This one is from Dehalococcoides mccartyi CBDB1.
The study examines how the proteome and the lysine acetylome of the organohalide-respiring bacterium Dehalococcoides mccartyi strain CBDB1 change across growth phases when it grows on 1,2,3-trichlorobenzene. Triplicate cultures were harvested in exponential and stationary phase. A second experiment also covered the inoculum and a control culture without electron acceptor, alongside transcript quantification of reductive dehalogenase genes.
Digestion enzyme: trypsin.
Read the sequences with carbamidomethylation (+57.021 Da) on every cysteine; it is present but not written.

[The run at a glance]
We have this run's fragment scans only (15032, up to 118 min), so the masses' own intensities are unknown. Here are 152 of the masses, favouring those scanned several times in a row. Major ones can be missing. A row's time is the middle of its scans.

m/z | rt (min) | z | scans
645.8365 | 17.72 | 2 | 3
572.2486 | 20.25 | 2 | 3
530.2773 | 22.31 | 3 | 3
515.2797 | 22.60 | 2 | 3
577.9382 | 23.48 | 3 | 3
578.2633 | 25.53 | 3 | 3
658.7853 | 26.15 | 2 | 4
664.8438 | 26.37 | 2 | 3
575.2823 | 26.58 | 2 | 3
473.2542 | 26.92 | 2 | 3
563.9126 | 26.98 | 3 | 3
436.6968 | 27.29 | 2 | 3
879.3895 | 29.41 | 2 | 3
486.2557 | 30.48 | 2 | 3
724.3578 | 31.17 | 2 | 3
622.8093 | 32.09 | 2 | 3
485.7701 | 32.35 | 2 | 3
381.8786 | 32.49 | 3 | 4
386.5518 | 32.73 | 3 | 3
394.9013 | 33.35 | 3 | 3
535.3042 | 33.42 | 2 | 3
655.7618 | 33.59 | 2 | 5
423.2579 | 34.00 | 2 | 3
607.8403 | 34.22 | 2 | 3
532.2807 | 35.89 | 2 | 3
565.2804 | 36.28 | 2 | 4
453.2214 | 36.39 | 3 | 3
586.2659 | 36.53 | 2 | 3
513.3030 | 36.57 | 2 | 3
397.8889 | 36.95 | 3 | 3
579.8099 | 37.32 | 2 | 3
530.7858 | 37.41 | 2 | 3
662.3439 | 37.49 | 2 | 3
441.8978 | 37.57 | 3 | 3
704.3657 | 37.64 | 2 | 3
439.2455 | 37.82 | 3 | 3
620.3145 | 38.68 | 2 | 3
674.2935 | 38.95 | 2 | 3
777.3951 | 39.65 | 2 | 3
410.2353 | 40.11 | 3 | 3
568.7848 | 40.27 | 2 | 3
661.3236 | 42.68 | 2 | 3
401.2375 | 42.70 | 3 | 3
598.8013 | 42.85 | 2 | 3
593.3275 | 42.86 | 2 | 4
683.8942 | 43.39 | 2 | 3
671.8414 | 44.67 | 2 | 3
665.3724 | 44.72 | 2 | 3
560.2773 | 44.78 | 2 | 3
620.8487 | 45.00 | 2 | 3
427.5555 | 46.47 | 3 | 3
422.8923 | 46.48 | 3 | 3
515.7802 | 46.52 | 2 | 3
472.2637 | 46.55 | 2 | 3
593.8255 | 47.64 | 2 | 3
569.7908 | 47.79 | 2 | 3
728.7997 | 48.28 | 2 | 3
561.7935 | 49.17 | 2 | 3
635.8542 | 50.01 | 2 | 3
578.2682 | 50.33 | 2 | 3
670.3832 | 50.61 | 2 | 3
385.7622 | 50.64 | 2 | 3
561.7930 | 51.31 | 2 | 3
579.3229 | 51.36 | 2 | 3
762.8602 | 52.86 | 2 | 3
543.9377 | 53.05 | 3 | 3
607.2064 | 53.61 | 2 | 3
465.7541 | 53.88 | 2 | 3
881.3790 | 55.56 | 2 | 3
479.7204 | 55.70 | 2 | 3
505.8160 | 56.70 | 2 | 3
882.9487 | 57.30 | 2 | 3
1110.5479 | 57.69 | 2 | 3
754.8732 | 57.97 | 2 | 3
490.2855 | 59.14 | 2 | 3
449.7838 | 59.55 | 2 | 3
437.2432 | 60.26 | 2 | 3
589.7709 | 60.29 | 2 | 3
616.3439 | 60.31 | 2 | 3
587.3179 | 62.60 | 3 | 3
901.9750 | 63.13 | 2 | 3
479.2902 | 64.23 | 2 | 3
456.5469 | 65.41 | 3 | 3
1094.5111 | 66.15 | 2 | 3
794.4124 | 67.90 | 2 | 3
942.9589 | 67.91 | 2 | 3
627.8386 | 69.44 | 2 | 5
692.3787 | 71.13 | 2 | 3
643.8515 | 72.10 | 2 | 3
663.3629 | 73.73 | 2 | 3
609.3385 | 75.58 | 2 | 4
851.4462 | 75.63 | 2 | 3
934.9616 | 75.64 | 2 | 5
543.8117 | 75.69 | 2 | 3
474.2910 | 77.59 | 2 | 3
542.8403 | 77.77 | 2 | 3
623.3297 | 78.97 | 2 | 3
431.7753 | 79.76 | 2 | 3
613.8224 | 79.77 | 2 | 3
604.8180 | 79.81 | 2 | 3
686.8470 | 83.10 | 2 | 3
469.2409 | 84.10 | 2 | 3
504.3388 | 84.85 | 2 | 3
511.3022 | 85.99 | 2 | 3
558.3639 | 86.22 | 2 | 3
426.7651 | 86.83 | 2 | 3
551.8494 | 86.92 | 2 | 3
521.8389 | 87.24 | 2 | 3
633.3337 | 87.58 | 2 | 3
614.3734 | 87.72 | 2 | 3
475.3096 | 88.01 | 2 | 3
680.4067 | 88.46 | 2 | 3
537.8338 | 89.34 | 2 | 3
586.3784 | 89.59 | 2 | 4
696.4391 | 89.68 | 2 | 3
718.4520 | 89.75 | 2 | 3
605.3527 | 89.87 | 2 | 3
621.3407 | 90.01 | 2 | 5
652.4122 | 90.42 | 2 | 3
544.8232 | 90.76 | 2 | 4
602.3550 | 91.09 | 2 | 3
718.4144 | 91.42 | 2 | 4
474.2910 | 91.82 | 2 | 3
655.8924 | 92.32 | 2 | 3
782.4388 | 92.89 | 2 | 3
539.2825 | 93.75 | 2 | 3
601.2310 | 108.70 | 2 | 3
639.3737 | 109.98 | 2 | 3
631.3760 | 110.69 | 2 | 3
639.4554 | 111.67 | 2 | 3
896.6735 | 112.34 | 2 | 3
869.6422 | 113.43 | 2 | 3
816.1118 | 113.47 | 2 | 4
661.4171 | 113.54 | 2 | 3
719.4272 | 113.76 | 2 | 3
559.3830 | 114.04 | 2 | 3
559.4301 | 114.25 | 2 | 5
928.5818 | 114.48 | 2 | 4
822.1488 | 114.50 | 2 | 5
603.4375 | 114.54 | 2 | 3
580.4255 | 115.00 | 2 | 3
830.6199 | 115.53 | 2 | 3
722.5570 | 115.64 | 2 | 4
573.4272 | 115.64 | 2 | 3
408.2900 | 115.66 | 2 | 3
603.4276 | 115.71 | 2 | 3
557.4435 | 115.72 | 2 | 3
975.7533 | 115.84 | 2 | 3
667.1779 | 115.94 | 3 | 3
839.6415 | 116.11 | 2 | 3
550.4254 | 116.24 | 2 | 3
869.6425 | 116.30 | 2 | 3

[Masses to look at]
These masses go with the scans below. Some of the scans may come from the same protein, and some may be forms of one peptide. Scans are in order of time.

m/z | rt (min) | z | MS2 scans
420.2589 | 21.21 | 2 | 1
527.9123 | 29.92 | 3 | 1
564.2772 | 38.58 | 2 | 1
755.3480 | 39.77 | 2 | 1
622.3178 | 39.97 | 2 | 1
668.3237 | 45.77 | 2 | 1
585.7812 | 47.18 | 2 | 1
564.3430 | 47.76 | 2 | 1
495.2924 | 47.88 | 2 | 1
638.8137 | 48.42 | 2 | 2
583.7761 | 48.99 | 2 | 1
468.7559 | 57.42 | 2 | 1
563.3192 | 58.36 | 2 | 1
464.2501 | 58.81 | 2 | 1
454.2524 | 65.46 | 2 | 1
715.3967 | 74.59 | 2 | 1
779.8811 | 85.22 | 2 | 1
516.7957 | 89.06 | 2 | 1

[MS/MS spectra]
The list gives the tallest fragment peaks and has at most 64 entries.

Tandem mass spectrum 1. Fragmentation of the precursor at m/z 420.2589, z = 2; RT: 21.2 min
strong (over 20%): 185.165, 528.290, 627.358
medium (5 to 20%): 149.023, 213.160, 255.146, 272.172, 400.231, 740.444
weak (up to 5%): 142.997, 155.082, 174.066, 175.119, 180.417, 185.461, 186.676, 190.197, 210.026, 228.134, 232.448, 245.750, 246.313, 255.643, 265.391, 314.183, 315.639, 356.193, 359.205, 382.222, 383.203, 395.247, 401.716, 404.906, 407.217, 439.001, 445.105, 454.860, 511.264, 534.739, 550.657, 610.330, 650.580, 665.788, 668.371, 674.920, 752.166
Sequence: VIVQQPR (confidence 99%)
Assigned peaks:
  175.119 y_1
  185.165 a_2
  213.160 b_2
  228.134 int VQ
  255.146 y_2-NH3
  272.172 y_2
  314.183 y_5²⁺
  356.193 int VQQ
  382.222 y_3-H2O
  383.203 y_3-NH3
  400.231 y_3
  511.264 y_4-NH3
  528.290 y_4
  610.330 y_5-NH3
  627.358 y_5
  740.444 y_6

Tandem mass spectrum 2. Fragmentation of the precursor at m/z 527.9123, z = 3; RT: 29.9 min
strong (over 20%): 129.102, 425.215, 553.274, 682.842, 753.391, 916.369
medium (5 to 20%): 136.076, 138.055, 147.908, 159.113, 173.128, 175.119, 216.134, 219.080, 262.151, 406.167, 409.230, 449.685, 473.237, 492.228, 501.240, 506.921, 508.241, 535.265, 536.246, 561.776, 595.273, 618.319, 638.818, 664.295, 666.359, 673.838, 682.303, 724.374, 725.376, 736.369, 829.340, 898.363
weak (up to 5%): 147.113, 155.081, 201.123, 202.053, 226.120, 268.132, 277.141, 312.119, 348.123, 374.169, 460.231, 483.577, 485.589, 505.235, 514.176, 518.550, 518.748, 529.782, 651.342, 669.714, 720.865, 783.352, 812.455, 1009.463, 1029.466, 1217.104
Sequence: SKEYSSM[Oxidation]SLQYSR (confidence 98%)
Assigned peaks:
  136.076 immonium Y
  173.128 int SL-CO
  175.119 y_1
  201.123 int SL
  216.134 b_2
  262.151 y_2
  268.132 y_4-H2O²⁺
  277.141 y_4²⁺
  406.167 b_7-H2O²⁺
  425.215 y_3
  449.685 b_8-H2O²⁺
  508.241 b_4
  535.265 y_4-H2O
  536.246 y_4-NH3
  553.274 y_4
  595.273 b_5
  664.295 b_6-H2O
  666.359 y_5
  682.303 b_6
  736.369 y_6-NH3
  753.391 y_6
  829.340 b_7
  898.363 b_8-H2O
  916.369 b_8
  1029.466 b_9

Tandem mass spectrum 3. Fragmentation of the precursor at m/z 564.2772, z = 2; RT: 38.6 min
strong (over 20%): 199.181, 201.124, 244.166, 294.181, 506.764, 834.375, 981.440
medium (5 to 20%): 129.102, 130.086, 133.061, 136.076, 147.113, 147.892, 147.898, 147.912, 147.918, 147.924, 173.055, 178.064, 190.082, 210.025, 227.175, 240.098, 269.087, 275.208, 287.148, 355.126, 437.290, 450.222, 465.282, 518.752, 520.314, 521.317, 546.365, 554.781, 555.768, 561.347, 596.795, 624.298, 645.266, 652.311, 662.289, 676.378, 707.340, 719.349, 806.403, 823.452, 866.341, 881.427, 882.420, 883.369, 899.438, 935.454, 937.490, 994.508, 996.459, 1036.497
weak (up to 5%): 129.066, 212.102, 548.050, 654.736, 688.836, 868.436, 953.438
Sequence: DLGNRYDFK (confidence 85%); else none of these (confidence 15%)
Assigned peaks:
  129.102 y_1-H2O
  130.086 y_1-NH3
  136.076 immonium Y
  147.113 y_1
  201.124 a_2
  294.181 y_2
  450.222 y_7²⁺
  506.764 y_8²⁺
  555.768 prec-NH3²⁺
  719.349 b_6
  834.375 b_7
  881.427 y_7-H2O
  899.438 y_7
  981.440 b_8
  994.508 y_8-H2O

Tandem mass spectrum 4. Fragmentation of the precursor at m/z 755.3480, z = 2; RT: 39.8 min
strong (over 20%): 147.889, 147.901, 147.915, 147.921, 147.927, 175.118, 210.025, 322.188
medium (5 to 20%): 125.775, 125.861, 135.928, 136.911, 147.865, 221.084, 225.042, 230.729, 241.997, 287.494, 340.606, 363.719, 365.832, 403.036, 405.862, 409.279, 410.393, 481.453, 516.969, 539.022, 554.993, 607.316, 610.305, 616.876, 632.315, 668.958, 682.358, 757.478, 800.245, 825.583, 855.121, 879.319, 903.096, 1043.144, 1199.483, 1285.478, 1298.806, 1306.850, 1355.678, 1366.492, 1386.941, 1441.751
Sequence: unknown

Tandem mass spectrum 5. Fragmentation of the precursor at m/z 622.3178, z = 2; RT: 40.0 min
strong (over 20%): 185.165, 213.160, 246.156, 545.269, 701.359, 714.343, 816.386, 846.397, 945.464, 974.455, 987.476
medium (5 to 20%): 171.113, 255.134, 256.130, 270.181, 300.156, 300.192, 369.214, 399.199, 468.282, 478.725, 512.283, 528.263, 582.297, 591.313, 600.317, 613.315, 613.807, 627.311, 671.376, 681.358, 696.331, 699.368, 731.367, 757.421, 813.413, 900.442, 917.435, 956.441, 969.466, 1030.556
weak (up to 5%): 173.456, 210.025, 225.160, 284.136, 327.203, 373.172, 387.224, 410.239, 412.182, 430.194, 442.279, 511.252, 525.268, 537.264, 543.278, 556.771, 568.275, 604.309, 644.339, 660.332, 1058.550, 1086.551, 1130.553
Sequence: LGVGTDGVPSDAR (confidence 99%)
Assigned peaks:
  171.113 b_2
  246.156 y_2
  270.181 b_3
  327.203 b_4
  373.172 int VGTD
  410.239 b_5-H2O
  478.725 y_10-H2O²⁺
  525.268 b_6-H2O
  528.263 y_11-H2O²⁺
  537.264 y_11²⁺
  543.278 b_6
  545.269 y_5
  556.771 y_12-H2O²⁺
  613.315 prec-H2O²⁺
  613.807 prec-NH3²⁺
  627.311 y_6-NH3
  644.339 y_6
  671.376 a_8
  681.358 b_8-H2O
  699.368 b_8
  701.359 y_7
  816.386 y_8
  917.435 y_9
  956.441 y_10-H2O
  974.455 y_10
  1130.553 y_12

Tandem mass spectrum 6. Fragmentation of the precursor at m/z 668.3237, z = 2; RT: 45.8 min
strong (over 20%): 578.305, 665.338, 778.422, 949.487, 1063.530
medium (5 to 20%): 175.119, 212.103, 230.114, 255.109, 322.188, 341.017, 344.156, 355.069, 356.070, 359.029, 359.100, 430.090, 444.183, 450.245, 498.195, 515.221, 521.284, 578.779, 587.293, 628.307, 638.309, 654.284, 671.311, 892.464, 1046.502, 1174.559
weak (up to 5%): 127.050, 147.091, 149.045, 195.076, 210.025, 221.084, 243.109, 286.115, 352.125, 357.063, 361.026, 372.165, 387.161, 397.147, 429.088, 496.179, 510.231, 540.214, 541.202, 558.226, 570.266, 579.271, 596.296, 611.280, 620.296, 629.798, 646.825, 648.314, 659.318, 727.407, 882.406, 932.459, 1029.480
Sequence: no reliable match

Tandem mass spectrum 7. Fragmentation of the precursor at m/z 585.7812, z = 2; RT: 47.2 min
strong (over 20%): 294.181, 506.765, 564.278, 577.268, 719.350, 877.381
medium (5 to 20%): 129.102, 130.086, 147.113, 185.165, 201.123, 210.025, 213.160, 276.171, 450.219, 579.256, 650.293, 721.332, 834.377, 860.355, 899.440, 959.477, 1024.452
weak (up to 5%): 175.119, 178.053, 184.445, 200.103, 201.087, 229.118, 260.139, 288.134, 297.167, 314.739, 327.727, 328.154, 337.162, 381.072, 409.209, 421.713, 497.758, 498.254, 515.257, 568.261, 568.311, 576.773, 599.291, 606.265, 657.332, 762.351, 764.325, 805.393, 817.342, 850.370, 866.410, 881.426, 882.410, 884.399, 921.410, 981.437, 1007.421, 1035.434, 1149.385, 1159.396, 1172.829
Compared with scan 3, the neutral mass is about 43.01 Da heavier. The peaks in common include that scan's y_1, y_2, y_7, y_7²⁺ and y_8²⁺. Moved by the same mass: scan 3's b_6 to 762.351, b_7 to 877.381, b_8 to 1024.452.
Sequence: [Carbamyl]-DLGNRYDFK (confidence 90%)
Assigned peaks:
  129.102 y_1-H2O
  130.086 y_1-NH3
  147.113 y_1
  276.171 y_2-H2O
  294.181 y_2
  409.209 y_3
  421.713 y_6²⁺
  450.219 y_7²⁺
  497.758 y_8-H2O²⁺
  498.254 y_8-NH3²⁺
  506.765 y_8²⁺
  576.773 prec-H2O²⁺
  577.268 prec-NH3²⁺
  599.291 b_5
  762.351 b_6
  860.355 b_7-NH3
  877.381 b_7
  881.426 y_7-H2O
  882.410 y_7-NH3
  899.440 y_7
  1007.421 b_8-NH3
  1024.452 b_8

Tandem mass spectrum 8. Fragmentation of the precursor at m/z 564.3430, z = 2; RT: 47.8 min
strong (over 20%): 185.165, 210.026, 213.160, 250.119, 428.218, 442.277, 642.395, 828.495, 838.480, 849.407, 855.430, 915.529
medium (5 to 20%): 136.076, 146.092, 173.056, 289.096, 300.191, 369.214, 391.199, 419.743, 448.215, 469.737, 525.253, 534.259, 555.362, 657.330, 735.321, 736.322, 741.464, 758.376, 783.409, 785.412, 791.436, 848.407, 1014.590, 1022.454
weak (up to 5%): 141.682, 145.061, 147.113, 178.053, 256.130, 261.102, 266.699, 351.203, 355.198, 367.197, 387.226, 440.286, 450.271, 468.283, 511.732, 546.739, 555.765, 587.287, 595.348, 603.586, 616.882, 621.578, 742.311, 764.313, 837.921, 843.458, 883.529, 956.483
Sequence: no confident match

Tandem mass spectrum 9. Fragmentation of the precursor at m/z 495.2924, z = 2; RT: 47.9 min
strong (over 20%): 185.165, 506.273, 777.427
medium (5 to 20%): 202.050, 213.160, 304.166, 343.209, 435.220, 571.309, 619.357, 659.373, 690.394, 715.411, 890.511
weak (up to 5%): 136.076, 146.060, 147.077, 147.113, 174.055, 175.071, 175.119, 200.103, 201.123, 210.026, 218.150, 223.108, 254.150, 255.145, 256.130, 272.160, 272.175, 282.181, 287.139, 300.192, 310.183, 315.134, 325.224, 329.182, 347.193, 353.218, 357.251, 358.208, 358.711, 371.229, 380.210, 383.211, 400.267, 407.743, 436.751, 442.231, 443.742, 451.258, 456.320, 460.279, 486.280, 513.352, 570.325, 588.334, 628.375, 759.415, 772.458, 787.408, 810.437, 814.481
Sequence: VLSAIYAPR (confidence 99%)
Assigned peaks:
  136.076 immonium Y
  175.119 y_1
  185.165 a_2
  201.123 int LS
  213.160 b_2
  254.150 int LSA-H2O
  255.145 y_2-NH3
  272.160 int LSA
  272.175 y_2
  282.181 b_3-H2O
  300.192 b_3
  310.183 y_5²⁺
  343.209 y_3
  353.218 b_4-H2O
  371.229 b_4
  380.210 y_7-H2O²⁺
  436.751 y_8-H2O²⁺
  506.273 y_4
  619.357 y_5
  690.394 y_6
  759.415 y_7-H2O
  777.427 y_7
  890.511 y_8

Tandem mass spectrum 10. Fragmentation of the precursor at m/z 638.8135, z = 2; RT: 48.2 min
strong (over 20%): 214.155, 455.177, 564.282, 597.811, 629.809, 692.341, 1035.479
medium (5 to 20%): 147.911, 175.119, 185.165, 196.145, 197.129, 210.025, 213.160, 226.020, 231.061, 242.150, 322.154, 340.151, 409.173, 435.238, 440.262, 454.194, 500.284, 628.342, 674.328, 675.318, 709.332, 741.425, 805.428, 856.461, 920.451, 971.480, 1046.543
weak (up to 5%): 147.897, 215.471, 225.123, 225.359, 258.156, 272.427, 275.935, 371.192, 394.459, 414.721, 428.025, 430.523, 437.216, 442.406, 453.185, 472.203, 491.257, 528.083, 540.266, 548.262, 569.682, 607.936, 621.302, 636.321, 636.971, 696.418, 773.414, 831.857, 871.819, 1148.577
Sequence: QIDDLQEIM[Oxidation]R (confidence 99%)
Assigned peaks:
  175.119 y_1
  214.155 a_2
  225.123 b_2-NH3
  231.061 int DD
  242.150 b_2
  258.156 y_2-CH4SO
  322.154 y_2
  340.151 b_3-NH3
  371.192 int LQE
  435.238 y_3
  454.194 b_4-H2O
  455.177 b_4-NH3
  472.203 b_4
  500.284 y_4-CH4SO
  564.282 y_4
  628.342 y_5-CH4SO
  629.809 prec-H2O²⁺
  674.328 y_5-H2O
  675.318 y_5-NH3
  692.341 y_5
  741.425 y_6-CH4SO
  805.428 y_6
  920.451 y_7
  971.480 y_8-CH4SO
  1035.479 y_8

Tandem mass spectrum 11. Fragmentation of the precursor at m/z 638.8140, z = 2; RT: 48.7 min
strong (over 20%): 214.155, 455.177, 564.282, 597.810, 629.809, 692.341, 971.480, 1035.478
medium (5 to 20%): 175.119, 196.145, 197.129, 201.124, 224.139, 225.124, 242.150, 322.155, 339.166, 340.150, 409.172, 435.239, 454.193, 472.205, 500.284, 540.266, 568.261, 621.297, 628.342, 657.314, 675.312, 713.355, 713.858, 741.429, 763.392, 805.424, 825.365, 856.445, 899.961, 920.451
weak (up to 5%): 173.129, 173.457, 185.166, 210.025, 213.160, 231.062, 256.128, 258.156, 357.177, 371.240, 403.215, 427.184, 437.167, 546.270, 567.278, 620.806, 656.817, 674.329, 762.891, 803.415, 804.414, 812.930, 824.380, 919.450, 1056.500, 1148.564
The same precursor as scan 10. Recurring here: that scan's y_1, y_2, y_3, y_4, y_5, y_6, y_7 and y_8.
Sequence: QIDDLQEIM[Oxidation]R (confidence 99%)
Assigned peaks:
  175.119 y_1
  214.155 a_2
  224.139 b_2-H2O
  225.124 b_2-NH3
  231.062 int DD
  242.150 b_2
  258.156 y_2-CH4SO
  322.155 y_2
  339.166 b_3-H2O
  340.150 b_3-NH3
  357.177 b_3
  371.240 y_3-CH4SO
  403.215 y_6²⁺
  435.239 y_3
  454.193 b_4-H2O
  455.177 b_4-NH3
  472.205 b_4
  500.284 y_4-CH4SO
  546.270 y_4-H2O
  564.282 y_4
  567.278 b_5-H2O
  568.261 b_5-NH3
  628.342 y_5-CH4SO
  629.809 prec-H2O²⁺
  674.329 y_5-H2O
  675.312 y_5-NH3
  692.341 y_5
  741.429 y_6-CH4SO
  805.424 y_6
  824.380 b_7-H2O
  825.365 b_7-NH3
  920.451 y_7
  971.480 y_8-CH4SO
  1035.478 y_8
  1148.564 y_9

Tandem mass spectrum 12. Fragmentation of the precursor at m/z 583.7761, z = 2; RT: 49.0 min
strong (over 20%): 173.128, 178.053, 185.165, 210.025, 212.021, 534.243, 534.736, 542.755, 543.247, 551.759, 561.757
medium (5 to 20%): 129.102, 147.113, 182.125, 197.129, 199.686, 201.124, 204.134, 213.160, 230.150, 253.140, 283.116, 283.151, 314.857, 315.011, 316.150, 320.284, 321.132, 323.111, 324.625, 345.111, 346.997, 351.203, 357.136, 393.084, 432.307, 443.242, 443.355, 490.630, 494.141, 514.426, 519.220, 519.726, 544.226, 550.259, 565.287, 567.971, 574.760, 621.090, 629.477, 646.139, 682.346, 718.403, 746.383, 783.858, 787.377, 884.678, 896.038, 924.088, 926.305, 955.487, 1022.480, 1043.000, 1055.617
Sequence: no reliable match

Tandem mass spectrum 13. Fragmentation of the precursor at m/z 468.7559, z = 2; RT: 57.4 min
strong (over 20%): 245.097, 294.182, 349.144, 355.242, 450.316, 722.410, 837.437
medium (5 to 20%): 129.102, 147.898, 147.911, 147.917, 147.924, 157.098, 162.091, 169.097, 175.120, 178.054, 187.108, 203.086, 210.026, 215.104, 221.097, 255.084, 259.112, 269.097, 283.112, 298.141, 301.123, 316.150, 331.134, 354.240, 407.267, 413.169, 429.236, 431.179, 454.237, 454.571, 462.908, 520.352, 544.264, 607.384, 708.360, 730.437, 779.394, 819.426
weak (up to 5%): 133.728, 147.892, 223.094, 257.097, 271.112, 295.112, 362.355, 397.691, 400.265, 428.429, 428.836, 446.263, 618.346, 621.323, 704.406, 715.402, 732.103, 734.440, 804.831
Sequence: VDDSLIFK (confidence 99%)
Assigned peaks:
  129.102 y_1-H2O
  187.108 a_2
  215.104 b_2
  294.182 y_2
  298.141 int DSL-H2O
  316.150 int DSL
  407.267 y_3
  429.236 int DSLI
  431.179 int DDSL
  520.352 y_4
  607.384 y_5
  704.406 y_6-H2O
  722.410 y_6
  819.426 y_7-H2O
  837.437 y_7

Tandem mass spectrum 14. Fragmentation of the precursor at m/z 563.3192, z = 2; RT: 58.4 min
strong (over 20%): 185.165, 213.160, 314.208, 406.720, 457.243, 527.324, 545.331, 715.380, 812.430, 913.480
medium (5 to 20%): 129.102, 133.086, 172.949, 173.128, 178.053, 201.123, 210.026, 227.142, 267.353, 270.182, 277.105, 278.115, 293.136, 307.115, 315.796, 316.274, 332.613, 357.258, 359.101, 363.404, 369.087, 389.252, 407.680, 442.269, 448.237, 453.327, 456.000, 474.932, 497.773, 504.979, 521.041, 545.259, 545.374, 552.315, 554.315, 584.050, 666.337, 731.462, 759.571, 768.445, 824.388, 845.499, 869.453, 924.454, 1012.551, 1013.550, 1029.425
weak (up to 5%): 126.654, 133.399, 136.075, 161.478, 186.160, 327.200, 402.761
Sequence: IVTPYYLTR (confidence 99%)
Assigned peaks:
  136.075 immonium Y
  173.128 int VT-CO
  185.165 a_2
  201.123 int VT
  213.160 b_2
  314.208 b_3
  389.252 y_3
  406.720 y_6²⁺
  448.237 y_7-H2O²⁺
  457.243 y_7²⁺
  497.773 y_8-H2O²⁺
  552.315 y_4
  554.315 prec-H2O²⁺
  715.380 y_5
  812.430 y_6
  913.480 y_7
  1012.551 y_8
  1013.550 y_8 iso1

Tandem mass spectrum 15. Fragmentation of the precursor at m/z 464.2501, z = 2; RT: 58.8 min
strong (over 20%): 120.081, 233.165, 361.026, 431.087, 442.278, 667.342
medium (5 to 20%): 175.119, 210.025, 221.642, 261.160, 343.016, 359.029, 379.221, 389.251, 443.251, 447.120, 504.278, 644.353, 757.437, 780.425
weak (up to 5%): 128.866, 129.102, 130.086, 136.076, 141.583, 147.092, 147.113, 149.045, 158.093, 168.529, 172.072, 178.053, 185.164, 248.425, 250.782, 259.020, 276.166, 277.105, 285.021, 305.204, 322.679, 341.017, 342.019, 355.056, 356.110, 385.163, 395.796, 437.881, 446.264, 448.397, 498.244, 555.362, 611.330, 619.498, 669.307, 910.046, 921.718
Sequence: FIYDLTR (confidence 99%)
Assigned peaks:
  120.081 immonium F
  136.076 immonium Y
  158.093 y_1-NH3
  175.119 y_1
  233.165 a_2
  261.160 b_2
  276.166 y_2
  389.251 y_3
  504.278 y_4
  667.342 y_5
  780.425 y_6

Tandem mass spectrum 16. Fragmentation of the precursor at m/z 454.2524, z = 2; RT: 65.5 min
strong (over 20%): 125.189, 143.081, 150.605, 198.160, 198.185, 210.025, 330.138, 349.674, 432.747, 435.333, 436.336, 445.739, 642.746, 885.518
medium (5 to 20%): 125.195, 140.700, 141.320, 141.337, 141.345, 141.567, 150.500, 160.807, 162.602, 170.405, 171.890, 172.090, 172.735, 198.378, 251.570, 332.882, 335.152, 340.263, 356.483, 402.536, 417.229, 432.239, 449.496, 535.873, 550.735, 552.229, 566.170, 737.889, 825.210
Sequence: no peptide assigned

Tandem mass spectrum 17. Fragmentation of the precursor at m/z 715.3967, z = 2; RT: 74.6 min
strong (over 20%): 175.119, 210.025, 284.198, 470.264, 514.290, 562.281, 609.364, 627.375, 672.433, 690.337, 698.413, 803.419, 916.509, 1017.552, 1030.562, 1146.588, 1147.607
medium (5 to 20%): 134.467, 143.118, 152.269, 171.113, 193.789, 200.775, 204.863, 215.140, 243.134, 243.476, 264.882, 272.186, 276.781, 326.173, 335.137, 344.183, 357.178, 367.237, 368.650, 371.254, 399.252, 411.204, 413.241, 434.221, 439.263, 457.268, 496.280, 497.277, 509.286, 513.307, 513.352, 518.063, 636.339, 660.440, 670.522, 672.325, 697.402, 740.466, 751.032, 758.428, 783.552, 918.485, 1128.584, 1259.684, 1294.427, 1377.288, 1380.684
Sequence: AVIETLIQQCVR (confidence 99%)
Assigned peaks:
  143.118 a_2
  171.113 b_2
  175.119 y_1
  215.140 int TL
  243.134 int IE
  284.198 b_3
  326.173 int IET-H2O
  344.183 int IET
  413.241 b_4
  434.221 y_3
  457.268 int IETL
  496.280 b_5-H2O
  509.286 y_8²⁺
  514.290 b_5
  562.281 y_4
  609.364 b_6-H2O
  627.375 b_6
  690.337 y_5
  740.466 b_7
  803.419 y_6
  916.509 y_7
  1017.552 y_8
  1128.584 y_9-H2O
  1146.588 y_9
  1259.684 y_10

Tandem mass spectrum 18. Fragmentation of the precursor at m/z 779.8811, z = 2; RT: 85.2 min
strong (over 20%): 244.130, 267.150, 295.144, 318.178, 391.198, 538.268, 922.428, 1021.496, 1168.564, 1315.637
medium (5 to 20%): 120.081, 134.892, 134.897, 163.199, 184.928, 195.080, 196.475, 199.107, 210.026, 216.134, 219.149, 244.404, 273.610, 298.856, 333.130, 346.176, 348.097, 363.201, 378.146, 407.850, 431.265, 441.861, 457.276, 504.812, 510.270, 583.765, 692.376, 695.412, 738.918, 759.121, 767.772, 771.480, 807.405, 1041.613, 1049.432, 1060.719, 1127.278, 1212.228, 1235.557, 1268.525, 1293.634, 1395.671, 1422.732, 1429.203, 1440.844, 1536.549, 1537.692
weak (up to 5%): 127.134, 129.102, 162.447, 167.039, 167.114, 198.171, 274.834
Sequence: SGVFFVDDNFIGNK (confidence 99%)
Assigned peaks:
  120.081 immonium F
  129.102 y_1-H2O
  216.134 a_3
  244.130 b_3
  267.150 int FF-CO
  295.144 int FF
  318.178 y_3
  363.201 a_4
  391.198 b_4
  431.265 y_4
  510.270 a_5
  538.268 b_5
  692.376 y_6
  807.405 y_7
  922.428 y_8
  1021.496 y_9
  1168.564 y_10
  1315.637 y_11

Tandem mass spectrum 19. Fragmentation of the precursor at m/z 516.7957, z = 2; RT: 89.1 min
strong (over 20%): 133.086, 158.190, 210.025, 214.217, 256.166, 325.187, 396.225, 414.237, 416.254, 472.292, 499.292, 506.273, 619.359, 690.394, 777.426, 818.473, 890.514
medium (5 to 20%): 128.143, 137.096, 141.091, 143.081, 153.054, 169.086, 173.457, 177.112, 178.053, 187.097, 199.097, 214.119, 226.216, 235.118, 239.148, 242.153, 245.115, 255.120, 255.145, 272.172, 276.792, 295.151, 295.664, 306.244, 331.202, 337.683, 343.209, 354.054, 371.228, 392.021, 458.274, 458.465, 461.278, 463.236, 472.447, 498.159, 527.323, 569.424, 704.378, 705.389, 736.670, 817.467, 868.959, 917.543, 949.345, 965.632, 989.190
Relative to scan 9, the neutral mass is about 43.01 Da heavier. Recurring here: scan 9's y_2, y_3, y_4, y_5, y_7 and y_8. Shifted by that mass: that scan's b_2 to 256.166, b_4 to 414.237.
Sequence: [Carbamyl]-VLSAIYAPR (confidence 90%)
Assigned peaks:
  143.081 b_1
  255.145 y_2-NH3
  256.166 b_2
  272.172 y_2
  325.187 b_3-H2O
  343.209 y_3
  396.225 b_4-H2O
  414.237 b_4
  506.273 y_4
  527.323 b_5
  619.359 y_5
  690.394 b_6
  777.426 y_7
  890.514 y_8

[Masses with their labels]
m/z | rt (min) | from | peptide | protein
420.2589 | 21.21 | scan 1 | VIVQQPR | cbdbA797
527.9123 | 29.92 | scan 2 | SKEYSSM[Oxidation]SLQYSR | Radical SAM domain protein (A0A916KMX2)
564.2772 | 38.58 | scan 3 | DLGNRYDFK | cbdbA1256 (or a close relative)
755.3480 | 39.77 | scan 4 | not assigned | -
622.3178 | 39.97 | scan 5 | LGVGTDGVPSDAR | cbdbA797
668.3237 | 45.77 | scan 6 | not assigned | -
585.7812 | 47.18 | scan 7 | [Carbamyl]-DLGNRYDFK | cbdbA1256 (or a close relative)
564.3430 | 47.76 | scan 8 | not assigned | -
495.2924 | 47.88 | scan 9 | VLSAIYAPR | Radical SAM domain protein (A0A916KMX2)
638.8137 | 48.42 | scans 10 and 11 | QIDDLQEIM[Oxidation]R | cbdbA1256
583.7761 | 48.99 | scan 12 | not assigned | -
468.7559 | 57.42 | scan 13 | VDDSLIFK | cbdbA797
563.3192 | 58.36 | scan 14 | IVTPYYLTR | cbdbA797
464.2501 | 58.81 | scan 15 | FIYDLTR | cbdbA797
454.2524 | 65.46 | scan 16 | not assigned | -
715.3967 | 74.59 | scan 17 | AVIETLIQQCVR | cbdbA1256
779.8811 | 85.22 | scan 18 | SGVFFVDDNFIGNK | Radical SAM domain protein (A0A916KMX2)
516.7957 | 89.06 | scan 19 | [Carbamyl]-VLSAIYAPR | Radical SAM domain protein (A0A916KMX2)

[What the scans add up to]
- Scans 1, 5, 13, 14 and 15: 5 peptides of Uncharacterized protein (cbdbA797, A0A916NUW7). These scans cover residues 2-9, 62-77, 157-163 and 179-191 of its 235 residues.
- Scans 2, 9, 18 and 19: 3 peptides of Radical SAM domain protein (cbdbA1210, A0A916KMX2). These scans cover residues 161-173, 214-227 and 401-409 of its 503 residues.
- Scans 3, 7, 10, 11 and 17: 3 peptides of Nucleotide-binding protein cbdbA1256 (cbdbA1256, Q3ZYJ9). These scans cover residues 25-33, 60-71 and 136-145 of its 163 residues. 1 of the peptides could also come from a close relative.